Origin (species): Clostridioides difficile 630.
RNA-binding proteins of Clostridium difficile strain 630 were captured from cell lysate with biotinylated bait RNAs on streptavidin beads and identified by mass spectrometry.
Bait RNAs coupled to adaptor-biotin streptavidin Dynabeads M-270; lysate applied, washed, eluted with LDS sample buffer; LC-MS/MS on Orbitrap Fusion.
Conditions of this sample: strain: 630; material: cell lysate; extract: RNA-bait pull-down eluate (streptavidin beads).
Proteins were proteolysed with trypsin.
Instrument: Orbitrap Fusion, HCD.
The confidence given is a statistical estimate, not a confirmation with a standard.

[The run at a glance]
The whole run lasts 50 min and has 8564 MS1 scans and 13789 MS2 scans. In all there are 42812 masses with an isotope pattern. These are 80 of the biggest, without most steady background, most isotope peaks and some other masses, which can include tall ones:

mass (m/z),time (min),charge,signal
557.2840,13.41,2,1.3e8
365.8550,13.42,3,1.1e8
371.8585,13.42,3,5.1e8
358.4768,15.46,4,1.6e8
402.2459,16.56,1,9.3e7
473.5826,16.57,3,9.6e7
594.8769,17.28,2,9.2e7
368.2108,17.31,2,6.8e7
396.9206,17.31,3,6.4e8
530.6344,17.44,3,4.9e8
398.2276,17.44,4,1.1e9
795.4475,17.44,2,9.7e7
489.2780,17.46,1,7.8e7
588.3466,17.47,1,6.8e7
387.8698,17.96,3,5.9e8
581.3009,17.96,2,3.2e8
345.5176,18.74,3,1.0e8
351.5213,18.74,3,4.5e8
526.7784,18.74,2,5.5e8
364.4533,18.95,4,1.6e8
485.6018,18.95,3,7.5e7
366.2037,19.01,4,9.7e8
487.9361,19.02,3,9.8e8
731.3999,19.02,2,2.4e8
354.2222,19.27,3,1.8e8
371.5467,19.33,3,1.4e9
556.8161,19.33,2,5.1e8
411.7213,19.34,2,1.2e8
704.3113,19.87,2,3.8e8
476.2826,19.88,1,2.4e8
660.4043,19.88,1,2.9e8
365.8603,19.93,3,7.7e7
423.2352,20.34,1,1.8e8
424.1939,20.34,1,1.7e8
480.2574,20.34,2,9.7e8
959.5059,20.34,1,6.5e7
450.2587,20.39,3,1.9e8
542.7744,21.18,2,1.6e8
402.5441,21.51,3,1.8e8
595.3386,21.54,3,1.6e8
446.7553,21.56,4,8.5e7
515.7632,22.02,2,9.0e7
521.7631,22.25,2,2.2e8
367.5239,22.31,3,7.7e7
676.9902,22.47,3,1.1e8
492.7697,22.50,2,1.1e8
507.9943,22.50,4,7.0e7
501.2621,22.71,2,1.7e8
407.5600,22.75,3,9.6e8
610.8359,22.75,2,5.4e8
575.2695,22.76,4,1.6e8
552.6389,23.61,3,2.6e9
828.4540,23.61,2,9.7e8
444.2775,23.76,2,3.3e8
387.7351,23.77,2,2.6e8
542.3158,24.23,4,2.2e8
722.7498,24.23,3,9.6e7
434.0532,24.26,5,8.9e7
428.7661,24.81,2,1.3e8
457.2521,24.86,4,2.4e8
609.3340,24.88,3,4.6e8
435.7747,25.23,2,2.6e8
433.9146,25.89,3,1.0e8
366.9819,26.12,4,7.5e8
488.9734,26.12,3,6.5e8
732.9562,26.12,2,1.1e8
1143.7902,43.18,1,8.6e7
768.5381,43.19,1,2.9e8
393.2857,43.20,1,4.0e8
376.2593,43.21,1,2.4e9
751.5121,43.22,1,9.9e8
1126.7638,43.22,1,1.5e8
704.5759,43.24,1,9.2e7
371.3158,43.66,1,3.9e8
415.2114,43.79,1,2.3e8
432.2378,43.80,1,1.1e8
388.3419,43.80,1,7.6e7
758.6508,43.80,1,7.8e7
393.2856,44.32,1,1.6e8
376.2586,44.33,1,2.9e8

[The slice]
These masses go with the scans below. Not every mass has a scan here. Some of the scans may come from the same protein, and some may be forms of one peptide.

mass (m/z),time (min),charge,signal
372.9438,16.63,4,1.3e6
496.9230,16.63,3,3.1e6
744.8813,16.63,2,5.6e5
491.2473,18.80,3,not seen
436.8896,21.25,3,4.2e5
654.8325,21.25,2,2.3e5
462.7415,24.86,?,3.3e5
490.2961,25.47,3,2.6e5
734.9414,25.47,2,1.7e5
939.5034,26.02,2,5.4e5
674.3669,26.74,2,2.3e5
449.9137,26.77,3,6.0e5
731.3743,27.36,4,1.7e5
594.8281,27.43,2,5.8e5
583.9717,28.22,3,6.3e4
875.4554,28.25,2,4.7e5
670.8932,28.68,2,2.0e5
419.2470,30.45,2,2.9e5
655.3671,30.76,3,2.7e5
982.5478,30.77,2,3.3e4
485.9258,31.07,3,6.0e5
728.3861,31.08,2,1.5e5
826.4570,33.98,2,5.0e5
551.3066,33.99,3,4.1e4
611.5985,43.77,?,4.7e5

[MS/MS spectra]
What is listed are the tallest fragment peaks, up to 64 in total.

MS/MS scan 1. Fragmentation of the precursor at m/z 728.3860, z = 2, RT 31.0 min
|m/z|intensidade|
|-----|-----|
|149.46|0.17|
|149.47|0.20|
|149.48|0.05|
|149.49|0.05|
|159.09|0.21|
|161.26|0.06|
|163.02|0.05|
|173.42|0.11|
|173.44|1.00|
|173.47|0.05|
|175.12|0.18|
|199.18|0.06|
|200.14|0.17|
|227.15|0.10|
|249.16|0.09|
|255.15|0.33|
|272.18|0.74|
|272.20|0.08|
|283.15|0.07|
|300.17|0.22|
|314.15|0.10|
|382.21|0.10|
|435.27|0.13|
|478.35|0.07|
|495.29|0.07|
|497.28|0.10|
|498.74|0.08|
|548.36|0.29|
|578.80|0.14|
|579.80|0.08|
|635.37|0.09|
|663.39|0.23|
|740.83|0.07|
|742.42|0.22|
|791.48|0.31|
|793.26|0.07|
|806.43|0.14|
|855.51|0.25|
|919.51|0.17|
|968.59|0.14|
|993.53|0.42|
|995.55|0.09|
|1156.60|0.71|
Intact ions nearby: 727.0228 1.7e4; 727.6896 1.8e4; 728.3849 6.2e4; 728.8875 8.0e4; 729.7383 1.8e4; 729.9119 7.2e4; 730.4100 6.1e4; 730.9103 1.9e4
Peak identities: 175.12: y1 +R, 435.27: y3 +FI, 548.36: y4 +I, 663.39: y5 +D, 791.48: y6 +K, 993.53: y8 +SD, 497.28: y8 2+, 1156.60: y9 +Y, 578.80: y9 2+, 300.17: b2 +WL, 272.18: a2, 159.09: Imm-W
Top hit: WLYSDKDIFIR
Conf.: very high
Other candidates: none
Protein: Heat shock protein 90 (Heat shock protein HtpG)(High temperature protein G) (htpG, Q18D10)

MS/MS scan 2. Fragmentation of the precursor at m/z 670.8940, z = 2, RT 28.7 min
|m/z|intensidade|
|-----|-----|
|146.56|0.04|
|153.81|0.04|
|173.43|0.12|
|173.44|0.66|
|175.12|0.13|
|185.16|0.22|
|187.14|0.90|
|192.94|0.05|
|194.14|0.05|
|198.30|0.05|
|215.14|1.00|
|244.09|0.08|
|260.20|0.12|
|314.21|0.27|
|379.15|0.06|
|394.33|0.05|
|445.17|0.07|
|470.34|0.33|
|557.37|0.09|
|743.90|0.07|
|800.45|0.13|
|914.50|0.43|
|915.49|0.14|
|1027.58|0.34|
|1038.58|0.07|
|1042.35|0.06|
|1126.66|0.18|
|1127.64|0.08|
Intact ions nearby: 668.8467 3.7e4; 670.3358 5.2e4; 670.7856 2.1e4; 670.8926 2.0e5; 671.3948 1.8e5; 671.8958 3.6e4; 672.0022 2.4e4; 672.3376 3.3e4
Peak identities: 260.20: y2 +IK, 470.34: y4 +PI, 557.37: y5 +S, 800.45: y7 +EN, 914.50: y8 +N, 1027.58: y9 +I, 1126.66: y10 +V, 215.14: b2 +TL, 314.21: b3 +V, 187.14: a2, 244.09: internal NE, 445.17: internal NENS
Top hit: TLVINENSPIIK
Conf.: very high
Other candidates: none
Protein: Heat shock protein 90 (Heat shock protein HtpG)(High temperature protein G) (htpG, Q18D10)

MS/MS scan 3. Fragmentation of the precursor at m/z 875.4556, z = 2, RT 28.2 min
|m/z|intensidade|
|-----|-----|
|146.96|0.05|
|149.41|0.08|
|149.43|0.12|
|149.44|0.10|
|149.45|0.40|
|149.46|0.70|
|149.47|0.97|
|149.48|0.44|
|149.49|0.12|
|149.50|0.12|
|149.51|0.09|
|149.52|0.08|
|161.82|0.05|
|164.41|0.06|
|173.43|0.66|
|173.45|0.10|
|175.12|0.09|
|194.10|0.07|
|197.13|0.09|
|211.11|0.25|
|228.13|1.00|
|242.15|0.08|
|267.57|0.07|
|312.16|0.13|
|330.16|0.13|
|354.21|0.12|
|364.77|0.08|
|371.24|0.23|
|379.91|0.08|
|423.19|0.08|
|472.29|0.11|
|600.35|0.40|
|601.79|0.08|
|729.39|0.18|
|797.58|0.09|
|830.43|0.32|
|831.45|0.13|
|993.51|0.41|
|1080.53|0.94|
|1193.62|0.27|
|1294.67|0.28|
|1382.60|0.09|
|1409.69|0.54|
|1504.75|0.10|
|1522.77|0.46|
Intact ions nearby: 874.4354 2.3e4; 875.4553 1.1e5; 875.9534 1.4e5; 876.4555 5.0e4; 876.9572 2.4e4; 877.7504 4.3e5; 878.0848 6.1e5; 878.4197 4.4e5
Peak identities: 175.12: y1 +R, 371.24: y3 +PV, 472.29: y4 +T, 600.35: y6 +GA, 729.39: y7 +E, 830.43: y8 +T, 993.51: y9 +Y, 1080.53: y10 +S, 1193.62: y11 +L, 1294.67: y12 +T, 1409.69: y13 +D, 1522.77: y14 +I, 228.13: b2 +VQ, 354.21: y3-NH3, 1504.75: y14-H2O, 211.11: b2-NH3, 197.13: internal PV, 242.15: internal QI, 312.16: internal IDT-H2O, 330.16: internal IDT
Top hit: VQIDTLSYTEGATPVR
Conf.: very high
Other candidates: none
Protein: Heat shock protein 90 (Heat shock protein HtpG)(High temperature protein G) (htpG, Q18D10)

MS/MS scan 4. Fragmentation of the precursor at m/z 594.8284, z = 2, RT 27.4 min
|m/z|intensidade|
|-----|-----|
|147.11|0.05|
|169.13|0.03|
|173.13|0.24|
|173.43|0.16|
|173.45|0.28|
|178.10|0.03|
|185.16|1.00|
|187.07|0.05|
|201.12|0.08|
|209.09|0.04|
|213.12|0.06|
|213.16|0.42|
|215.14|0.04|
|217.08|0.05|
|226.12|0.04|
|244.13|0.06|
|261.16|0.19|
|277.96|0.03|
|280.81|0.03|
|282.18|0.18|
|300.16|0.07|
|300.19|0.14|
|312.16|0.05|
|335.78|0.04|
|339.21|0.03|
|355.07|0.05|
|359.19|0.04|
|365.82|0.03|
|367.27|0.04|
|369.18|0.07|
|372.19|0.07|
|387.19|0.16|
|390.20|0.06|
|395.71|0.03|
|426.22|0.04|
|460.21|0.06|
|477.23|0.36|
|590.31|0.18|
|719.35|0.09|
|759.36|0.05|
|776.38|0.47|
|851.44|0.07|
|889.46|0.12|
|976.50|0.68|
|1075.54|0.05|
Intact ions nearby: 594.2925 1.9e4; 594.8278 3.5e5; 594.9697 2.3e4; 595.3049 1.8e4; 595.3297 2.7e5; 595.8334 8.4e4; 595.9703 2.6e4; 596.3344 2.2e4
Peak identities: 147.11: y1 +K, 261.16: y2 +N, 390.20: y3 +E, 477.23: y4 +S, 590.31: y5 +I, 719.35: y6 +E, 776.38: y7 +G, 889.46: y8 +L, 976.50: y9 +S, 213.16: b2 +LV, 300.19: b3 +S, 244.13: y2-NH3, 372.19: y3-H2O, 759.36: y7-NH3, 282.18: b3-H2O, 185.16: a2, 173.13: internal SL-CO, 187.07: internal GE, 201.12: internal SL, 217.08: internal SE, 300.16: internal LGE, 387.19: internal SLGE
Top hit: LVSLGEISENK
Conf.: very high
Other candidates: none
Protein: Heat shock protein 90 (Heat shock protein HtpG)(High temperature protein G) (htpG, Q18D10)

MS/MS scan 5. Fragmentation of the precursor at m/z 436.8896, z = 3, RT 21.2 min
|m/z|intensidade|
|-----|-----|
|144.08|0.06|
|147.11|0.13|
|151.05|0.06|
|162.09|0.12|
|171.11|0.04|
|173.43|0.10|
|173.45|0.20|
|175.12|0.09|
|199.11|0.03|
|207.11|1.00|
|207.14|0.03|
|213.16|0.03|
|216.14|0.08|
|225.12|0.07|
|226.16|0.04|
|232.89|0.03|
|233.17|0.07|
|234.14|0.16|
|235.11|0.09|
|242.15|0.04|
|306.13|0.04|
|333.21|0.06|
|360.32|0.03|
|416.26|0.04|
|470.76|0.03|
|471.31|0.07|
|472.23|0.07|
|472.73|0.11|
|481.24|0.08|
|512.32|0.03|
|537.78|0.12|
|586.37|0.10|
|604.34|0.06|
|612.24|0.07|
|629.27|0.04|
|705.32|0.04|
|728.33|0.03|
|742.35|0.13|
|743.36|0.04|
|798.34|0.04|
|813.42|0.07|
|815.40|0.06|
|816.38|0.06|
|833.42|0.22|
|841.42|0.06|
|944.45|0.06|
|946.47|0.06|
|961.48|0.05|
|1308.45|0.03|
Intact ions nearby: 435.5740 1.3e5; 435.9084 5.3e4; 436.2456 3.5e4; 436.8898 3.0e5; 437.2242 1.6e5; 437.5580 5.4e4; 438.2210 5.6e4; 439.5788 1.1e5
Peak identities: 147.11: y1 +K, 234.14: y2 +S, 333.21: y3 +V, 604.34: y5 +RD, 833.42: y7 +ND, 961.48: y8 +Q, 481.24: y8 2+, 537.78: y9 2+ +L, 235.11: b2 +SF, 705.32: b6, 216.14: y2-H2O, 815.40: y7-H2O, 816.38: y7-NH3, 944.45: y8-NH3, 472.23: y8-H2O 2+, 472.73: y8-NH3 2+, 207.11: a2, 242.15: internal LQ
Top hit: SFLQNDRDVSK
Conf.: very high
Other candidates: none
Protein: Heat shock protein 90 (Heat shock protein HtpG)(High temperature protein G) (htpG, Q18D10)

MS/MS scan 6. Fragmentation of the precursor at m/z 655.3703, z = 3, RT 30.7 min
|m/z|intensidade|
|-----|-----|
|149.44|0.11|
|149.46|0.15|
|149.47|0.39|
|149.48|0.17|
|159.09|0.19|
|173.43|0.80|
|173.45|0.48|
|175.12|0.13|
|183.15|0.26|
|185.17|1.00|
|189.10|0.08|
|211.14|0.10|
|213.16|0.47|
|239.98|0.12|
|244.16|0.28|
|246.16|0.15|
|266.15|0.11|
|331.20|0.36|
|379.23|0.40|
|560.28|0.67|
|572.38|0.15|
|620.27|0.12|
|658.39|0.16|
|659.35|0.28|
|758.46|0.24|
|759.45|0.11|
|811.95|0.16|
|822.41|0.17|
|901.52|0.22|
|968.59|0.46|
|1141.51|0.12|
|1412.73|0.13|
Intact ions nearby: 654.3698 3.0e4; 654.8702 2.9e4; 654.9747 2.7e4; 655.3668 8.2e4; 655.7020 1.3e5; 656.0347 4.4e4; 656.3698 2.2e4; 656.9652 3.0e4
Peak identities: 244.16: y2 +PK, 331.20: y3 +S, 572.38: y5 +LK, 758.46: y6 +W, 968.59: y8 +PL, 1412.73: y12, 811.95: y14 2+ +PL, 213.16: b2 +VI, 185.17: a2, 159.09: Imm-W
Top hit: VIEPLNDTNPLWLKSPK
Conf.: high
Other candidates: none
Protein: Heat shock protein 90 (Heat shock protein HtpG)(High temperature protein G) (htpG, Q18D10)

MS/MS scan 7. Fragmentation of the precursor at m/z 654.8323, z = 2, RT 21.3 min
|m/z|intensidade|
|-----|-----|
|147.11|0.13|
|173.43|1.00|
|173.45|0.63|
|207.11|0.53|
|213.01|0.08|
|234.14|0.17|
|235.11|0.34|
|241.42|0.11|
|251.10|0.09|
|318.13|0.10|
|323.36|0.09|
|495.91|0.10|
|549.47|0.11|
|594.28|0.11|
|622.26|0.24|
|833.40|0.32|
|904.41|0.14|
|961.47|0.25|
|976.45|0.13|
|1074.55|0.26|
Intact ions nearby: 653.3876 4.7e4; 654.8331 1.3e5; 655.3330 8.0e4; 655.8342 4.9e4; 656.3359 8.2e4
The same neutral mass as scan 5, at another charge and at about the same time. Shared peaks include scan 5's b2, y1, y2, y7 and y8.
Peak identities: 147.11: y1 +K, 234.14: y2 +S, 833.40: y7, 961.47: y8 +Q, 1074.55: y9 +L, 235.11: b2 +SF, 976.45: b8, 207.11: a2
Top hit: SFLQNDRDVSK
Conf.: very high
Other candidates: none
Protein: Heat shock protein 90 (Heat shock protein HtpG)(High temperature protein G) (htpG, Q18D10)

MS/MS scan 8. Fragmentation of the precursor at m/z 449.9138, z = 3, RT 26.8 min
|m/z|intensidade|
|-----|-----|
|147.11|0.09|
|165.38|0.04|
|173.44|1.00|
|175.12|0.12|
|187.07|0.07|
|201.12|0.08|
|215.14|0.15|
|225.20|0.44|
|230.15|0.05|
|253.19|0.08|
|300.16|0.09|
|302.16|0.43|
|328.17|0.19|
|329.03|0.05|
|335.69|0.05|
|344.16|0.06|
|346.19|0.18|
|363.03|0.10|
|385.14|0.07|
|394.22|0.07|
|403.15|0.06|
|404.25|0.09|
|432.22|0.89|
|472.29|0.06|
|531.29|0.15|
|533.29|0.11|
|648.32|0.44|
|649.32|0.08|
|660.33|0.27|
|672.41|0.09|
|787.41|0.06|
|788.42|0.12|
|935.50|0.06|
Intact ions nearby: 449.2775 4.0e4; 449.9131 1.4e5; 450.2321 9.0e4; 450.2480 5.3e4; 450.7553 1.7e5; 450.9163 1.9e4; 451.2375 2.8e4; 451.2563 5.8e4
Peak identities: 175.12: y1 +R, 531.29: y5, 660.33: y6 +E, 788.42: y7 +K, 935.50: y8 +F, 300.16: b3 +IEG, 344.16: y3-NH3, 215.14: a2
Top hit: IEGLFKEAVGER
Conf.: very high
Other candidates: none
Protein: Heat shock protein 90 (Heat shock protein HtpG)(High temperature protein G) (htpG, Q18D10)

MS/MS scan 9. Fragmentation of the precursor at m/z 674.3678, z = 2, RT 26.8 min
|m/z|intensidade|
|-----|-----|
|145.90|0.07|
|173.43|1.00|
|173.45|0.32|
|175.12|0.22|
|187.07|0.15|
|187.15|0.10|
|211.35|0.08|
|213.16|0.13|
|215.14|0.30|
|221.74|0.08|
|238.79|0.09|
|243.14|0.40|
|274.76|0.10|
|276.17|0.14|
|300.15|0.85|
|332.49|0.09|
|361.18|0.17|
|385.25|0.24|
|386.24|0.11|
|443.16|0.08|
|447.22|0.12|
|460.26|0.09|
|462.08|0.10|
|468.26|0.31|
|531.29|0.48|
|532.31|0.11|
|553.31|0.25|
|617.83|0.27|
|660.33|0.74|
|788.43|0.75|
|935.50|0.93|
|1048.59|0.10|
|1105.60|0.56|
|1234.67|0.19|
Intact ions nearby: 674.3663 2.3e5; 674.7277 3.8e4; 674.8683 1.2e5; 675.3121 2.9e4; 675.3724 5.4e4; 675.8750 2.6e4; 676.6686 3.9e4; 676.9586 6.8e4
The same neutral mass as scan 8, in a different charge state and at about the same time. Shared peaks include scan 8's b3, y1, y5, y6, y7 and y8.
Peak identities: 175.12: y1 +R, 361.18: y3 +GE, 460.26: y4 +V, 531.29: y5 +A, 660.33: y6 +E, 788.43: y7 +K, 935.50: y8 +F, 468.26: y8 2+, 1048.59: y9 +L, 1105.60: y10 +G, 553.31: y10 2+, 617.83: y11 2+ +E, 243.14: b2 +IE, 300.15: b3 +G, 215.14: a2, 187.07: internal EG, 276.17: internal FK
Top hit: IEGLFKEAVGER
Conf.: very high
Other candidates: none
Protein: Heat shock protein 90 (Heat shock protein HtpG)(High temperature protein G) (htpG, Q18D10)

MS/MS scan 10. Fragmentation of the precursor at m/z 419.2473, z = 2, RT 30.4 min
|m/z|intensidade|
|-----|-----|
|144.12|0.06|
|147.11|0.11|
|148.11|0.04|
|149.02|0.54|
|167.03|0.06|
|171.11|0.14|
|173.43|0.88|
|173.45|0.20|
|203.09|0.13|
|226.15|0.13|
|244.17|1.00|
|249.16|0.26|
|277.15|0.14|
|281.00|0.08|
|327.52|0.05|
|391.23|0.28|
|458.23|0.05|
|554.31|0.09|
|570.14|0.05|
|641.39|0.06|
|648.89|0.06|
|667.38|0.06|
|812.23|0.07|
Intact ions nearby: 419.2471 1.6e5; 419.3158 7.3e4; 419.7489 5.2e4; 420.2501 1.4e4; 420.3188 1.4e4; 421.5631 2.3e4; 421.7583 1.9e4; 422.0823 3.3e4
Peak identities: 147.11: y1 +K, 244.17: y2 +P, 391.23: y3 +F, 554.31: y4 +Y, 667.38: y5 +L, 171.11: b2 +GI, 226.15: y2-H2O
Top hit: GILYFPK
Conf.: very high
Other candidates: none
Protein: Heat shock protein 90 (Heat shock protein HtpG)(High temperature protein G) (htpG, Q18D10)

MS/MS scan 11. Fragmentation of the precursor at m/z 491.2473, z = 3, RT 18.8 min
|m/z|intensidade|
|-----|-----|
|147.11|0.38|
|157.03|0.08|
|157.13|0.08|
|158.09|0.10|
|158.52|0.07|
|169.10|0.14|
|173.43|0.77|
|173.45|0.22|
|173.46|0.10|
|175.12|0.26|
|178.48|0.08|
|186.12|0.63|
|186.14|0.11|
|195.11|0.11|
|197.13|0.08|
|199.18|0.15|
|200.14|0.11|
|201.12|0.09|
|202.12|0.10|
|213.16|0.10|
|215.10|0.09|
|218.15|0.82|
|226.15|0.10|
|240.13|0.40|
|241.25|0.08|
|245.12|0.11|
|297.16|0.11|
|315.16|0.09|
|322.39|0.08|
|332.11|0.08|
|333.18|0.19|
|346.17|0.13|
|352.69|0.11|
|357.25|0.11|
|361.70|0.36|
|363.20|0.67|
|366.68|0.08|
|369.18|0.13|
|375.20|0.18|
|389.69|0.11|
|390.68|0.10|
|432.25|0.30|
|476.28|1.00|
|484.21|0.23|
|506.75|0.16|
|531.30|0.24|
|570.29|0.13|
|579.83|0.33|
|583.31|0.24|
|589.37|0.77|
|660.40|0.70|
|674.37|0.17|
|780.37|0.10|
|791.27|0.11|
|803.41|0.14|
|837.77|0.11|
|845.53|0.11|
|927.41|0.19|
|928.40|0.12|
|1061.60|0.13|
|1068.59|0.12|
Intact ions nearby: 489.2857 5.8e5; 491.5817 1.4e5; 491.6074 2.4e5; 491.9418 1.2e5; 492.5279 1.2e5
Peak identities: 147.11: y1 +K, 218.15: y2 +A, 333.18: y3 +D, 432.25: y4 +V, 674.37: y6 +EI, 803.41: y7 +E, 240.13: b2 +(pyro)-QK, 369.18: b3 +E, 484.21: b4 +D, 927.41: b8, 570.29: b10 2+ +IV, 200.14: y2-H2O, 201.12: y2-NH3, 315.16: y3-H2O, 390.68: b7-H2O 2+
Top hit: (pyro)-QKEDGKEEIVDAK
Conf.: very high
Other candidates: none
Protein: Heat shock protein 90 (Heat shock protein HtpG)(High temperature protein G) (htpG, Q18D10)

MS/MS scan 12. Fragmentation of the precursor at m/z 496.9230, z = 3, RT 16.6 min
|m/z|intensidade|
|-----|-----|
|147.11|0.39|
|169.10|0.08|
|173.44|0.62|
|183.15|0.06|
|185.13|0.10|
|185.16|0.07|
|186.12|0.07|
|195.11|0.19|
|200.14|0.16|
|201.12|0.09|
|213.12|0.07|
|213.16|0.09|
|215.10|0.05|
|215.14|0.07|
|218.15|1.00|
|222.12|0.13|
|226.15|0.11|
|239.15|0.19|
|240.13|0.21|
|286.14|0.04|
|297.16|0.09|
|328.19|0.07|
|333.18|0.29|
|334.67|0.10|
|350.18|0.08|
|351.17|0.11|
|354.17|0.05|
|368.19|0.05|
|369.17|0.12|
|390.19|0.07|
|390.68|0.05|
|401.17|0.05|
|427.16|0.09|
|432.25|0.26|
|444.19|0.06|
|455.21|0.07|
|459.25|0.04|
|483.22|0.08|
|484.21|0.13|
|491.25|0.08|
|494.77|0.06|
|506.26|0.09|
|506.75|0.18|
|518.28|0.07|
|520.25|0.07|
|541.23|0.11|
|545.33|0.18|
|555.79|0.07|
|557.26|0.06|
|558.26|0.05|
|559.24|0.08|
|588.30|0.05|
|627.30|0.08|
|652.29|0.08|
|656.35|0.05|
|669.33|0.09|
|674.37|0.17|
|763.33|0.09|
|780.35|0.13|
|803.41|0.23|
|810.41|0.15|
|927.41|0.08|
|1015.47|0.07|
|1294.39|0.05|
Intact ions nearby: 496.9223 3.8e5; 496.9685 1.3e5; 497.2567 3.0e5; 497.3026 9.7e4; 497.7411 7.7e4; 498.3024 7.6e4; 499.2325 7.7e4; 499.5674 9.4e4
Against scan 11, the neutral mass is about 17.03 Da heavier. The peaks in common include scan 11's y1, y2, y3, y4, y6 and y7.
Peak identities: 147.11: y1 +K, 218.15: y2 +A, 333.18: y3 +D, 432.25: y4 +V, 545.33: y5 +I, 674.37: y6 +E, 803.41: y7 +E, 494.77: y9 2+ +GK, 558.26: b5, 200.14: y2-H2O, 201.12: y2-NH3, 239.15: b2-H2O, 240.13: b2-NH3, 368.19: b3-H2O, 369.17: b3-NH3, 483.22: b4-H2O, 484.21: b4-NH3, 541.23: b5-NH3, 334.67: b6-H2O 2+, 927.41: b8-NH3, 520.25: b9-H2O 2+, 627.30: b11-H2O 2+, 491.25: precursor-NH3 3+, 185.16: internal IV-CO, 186.12: internal GK, 213.16: internal IV, 215.10: internal VD, 286.14: internal VDA, 328.19: internal IVD
Top hit: QKEDGKEEIVDAK
Conf.: very high
Other candidates: none
Protein: Heat shock protein 90 (Heat shock protein HtpG)(High temperature protein G) (htpG, Q18D10)

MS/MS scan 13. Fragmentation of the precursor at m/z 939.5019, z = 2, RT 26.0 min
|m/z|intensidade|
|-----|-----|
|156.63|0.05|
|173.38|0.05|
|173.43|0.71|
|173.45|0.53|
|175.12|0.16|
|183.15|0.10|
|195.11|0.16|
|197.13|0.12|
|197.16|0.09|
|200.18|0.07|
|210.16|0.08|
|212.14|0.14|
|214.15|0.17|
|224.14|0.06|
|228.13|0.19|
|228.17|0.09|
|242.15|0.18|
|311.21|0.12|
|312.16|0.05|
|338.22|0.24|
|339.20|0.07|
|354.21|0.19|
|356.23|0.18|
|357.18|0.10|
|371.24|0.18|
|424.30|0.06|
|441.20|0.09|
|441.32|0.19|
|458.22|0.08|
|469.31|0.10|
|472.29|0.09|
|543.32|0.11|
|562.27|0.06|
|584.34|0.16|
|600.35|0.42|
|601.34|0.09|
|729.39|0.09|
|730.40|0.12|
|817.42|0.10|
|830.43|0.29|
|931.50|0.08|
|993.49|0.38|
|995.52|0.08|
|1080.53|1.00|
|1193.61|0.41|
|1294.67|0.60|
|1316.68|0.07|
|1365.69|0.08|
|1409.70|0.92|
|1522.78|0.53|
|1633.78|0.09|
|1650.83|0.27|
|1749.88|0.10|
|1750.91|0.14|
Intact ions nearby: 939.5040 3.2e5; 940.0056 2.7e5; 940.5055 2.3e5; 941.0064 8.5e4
Relative to scan 3, this peptide measures about 128.09 Da heavier. Recurring here: that scan's y7, y8, y9, y10, y11, y12, y13 and y14. Moved by the same mass: scan 3's b2 to 356.23 (b3 here).
Peak identities: 175.12: y1 +R, 371.24: y3 +PV, 472.29: y4 +T, 543.32: y5 +A, 600.35: y6 +G, 729.39: y7 +E, 830.43: y8 +T, 993.49: y9 +Y, 1080.53: y10 +S, 1193.61: y11 +L, 1294.67: y12 +T, 1409.70: y13 +D, 1522.78: y14 +I, 1650.83: y15 +Q, 1749.88: y16 +V, 228.17: b2 +KV, 356.23: b3 +Q, 469.31: b4 +I, 584.34: b5 +D, 354.21: y3-NH3, 1633.78: y15-NH3, 817.42: y15-NH3 2+, 210.16: b2-H2O, 338.22: b3-H2O, 339.20: b3-NH3, 200.18: a2, 441.32: a4, 197.13: internal PV, 214.15: internal QI-CO, 228.13: internal VQ, 242.15: internal QI, 357.18: internal QID, 458.22: internal QIDT
Top hit: KVQIDTLSYTEGATPVR
Conf.: very high
Other candidates: none
Protein: Heat shock protein 90 (Heat shock protein HtpG)(High temperature protein G) (htpG, Q18D10)

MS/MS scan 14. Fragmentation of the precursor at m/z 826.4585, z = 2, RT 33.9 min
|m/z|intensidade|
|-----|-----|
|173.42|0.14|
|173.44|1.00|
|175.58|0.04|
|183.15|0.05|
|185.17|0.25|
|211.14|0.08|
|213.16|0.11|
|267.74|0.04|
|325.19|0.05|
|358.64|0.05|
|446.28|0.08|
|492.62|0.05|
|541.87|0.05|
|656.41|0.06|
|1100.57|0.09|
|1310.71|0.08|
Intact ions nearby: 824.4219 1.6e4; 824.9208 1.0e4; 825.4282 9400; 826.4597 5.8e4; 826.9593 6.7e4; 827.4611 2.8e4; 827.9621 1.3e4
Relative to scan 6, this peptide measures about 312.19 Da lighter. The peaks in common include scan 6's b2. Shifted by that mass: scan 6's y6 to 446.28 (y3 here), y8 to 656.41 (y5 here), y12 to 1100.57 (y9 here).
Peak identities: 446.28: y3 +WLK, 656.41: y5 +PL, 1100.57: y9, 1310.71: y11 +PL, 213.16: b2 +VI, 185.17: a2, 325.19: internal PLN
Top hit: VIEPLNDTNPLWLK
Conf.: high
Other candidates: none
Protein: Heat shock protein 90 (Heat shock protein HtpG)(High temperature protein G) (htpG, Q18D10)

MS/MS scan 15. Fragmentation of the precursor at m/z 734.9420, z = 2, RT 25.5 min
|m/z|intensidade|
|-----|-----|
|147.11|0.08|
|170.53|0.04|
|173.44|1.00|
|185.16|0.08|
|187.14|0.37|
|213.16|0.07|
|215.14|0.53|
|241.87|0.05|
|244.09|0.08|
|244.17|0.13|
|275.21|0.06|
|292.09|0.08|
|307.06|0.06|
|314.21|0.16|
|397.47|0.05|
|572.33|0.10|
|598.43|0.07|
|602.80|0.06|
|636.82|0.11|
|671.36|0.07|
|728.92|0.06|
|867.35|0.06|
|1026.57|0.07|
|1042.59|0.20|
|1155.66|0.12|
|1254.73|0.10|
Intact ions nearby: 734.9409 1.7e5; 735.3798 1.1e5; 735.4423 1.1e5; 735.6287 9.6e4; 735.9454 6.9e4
Relative to scan 2, this peptide measures about 128.10 Da heavier. Recurring here: scan 2's b2 and b3. Moved by the same mass: scan 2's y4 to 598.43 (y5 here), y8 to 1042.59 (y9 here), y9 to 1155.66 (y10 here), y10 to 1254.73 (y11 here).
Peak identities: 147.11: y1 +K, 275.21: y2 +K, 598.43: y5 +PII, 1042.59: y9, 1155.66: y10 +I, 1254.73: y11 +V, 215.14: b2 +TL, 314.21: b3 +V, 187.14: a2, 185.16: internal LV-CO, 213.16: internal LV, 244.09: internal NE
Top hit: TLVINENSPIIKK
Conf.: very high
Other candidates: none
Protein: Heat shock protein 90 (Heat shock protein HtpG)(High temperature protein G) (htpG, Q18D10)

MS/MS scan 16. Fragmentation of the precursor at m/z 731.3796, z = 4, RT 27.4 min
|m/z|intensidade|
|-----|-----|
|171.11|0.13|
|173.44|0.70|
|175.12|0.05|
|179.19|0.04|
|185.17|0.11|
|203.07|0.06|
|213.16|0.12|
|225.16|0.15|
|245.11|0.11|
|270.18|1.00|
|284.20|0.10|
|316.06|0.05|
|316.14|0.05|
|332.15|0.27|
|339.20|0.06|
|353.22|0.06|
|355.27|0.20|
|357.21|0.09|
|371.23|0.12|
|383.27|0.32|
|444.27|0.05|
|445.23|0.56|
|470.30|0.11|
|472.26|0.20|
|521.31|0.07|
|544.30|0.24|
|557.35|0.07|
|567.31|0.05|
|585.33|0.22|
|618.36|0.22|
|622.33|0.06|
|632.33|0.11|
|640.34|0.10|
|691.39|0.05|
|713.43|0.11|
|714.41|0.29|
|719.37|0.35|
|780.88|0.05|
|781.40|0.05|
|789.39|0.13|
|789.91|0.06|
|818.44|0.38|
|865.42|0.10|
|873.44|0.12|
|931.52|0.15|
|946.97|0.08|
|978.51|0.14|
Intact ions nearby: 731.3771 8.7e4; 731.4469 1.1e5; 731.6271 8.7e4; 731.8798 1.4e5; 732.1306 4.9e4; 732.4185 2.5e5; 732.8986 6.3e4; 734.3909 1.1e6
Peak identities: 175.12: y1 +R, 632.33: y5, 719.37: y6 +S, 818.44: y7 +V, 931.52: y8 +L, 781.40: y14 2+, 691.39: b6, 789.39: b14 2+, 873.44: b16 2+ +PA, 946.97: b17 2+ +M(ox), 780.88: b14-NH3 2+
Top hit: VKNYSVEGLKNEDTPAM(ox)VLVSEQSIR
Conf.: high
Other candidates: none
Protein: Heat shock protein 90 (Heat shock protein HtpG)(High temperature protein G) (htpG, Q18D10)

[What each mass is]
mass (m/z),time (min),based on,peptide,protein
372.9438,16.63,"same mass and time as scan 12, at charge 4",QKEDGKEEIVDAK,htpG
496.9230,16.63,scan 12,QKEDGKEEIVDAK,htpG
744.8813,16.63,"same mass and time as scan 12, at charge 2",QKEDGKEEIVDAK,htpG
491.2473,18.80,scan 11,(pyro)-QKEDGKEEIVDAK,htpG
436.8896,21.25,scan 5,SFLQNDRDVSK,htpG
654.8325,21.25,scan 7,SFLQNDRDVSK,htpG
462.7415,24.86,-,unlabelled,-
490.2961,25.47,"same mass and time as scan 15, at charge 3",TLVINENSPIIKK,htpG
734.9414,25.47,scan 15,TLVINENSPIIKK,htpG
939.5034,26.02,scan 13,KVQIDTLSYTEGATPVR,htpG
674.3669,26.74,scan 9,IEGLFKEAVGER,htpG
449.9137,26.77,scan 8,IEGLFKEAVGER,htpG
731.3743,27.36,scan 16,VKNYSVEGLKNEDTPAM(ox)VLVSEQSIR,htpG
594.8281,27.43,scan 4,LVSLGEISENK,htpG
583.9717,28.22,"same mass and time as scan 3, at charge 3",VQIDTLSYTEGATPVR,htpG
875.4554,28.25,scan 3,VQIDTLSYTEGATPVR,htpG
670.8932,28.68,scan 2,TLVINENSPIIK,htpG
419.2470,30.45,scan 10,GILYFPK,htpG
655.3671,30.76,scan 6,VIEPLNDTNPLWLKSPK,htpG
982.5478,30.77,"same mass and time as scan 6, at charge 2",VIEPLNDTNPLWLKSPK,htpG
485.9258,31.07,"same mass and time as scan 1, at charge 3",WLYSDKDIFIR,htpG
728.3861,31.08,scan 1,WLYSDKDIFIR,htpG
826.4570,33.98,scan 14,VIEPLNDTNPLWLK,htpG
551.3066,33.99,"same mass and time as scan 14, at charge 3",VIEPLNDTNPLWLK,htpG
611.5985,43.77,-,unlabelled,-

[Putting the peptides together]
- Scans 1, 2, 3, 4, 5, 6, 7, 8, 9, 10, 11, 12, 13, 14, 15 and 16: 13 peptides of Heat shock protein 90 (Heat shock protein HtpG)(High temperature protein G) (htpG, Q18D10). These scans cover residues 22-32, 48-58, 135-151, 229-258, 295-301, 353-363, 520-557 and 579-591 of its 645 residues.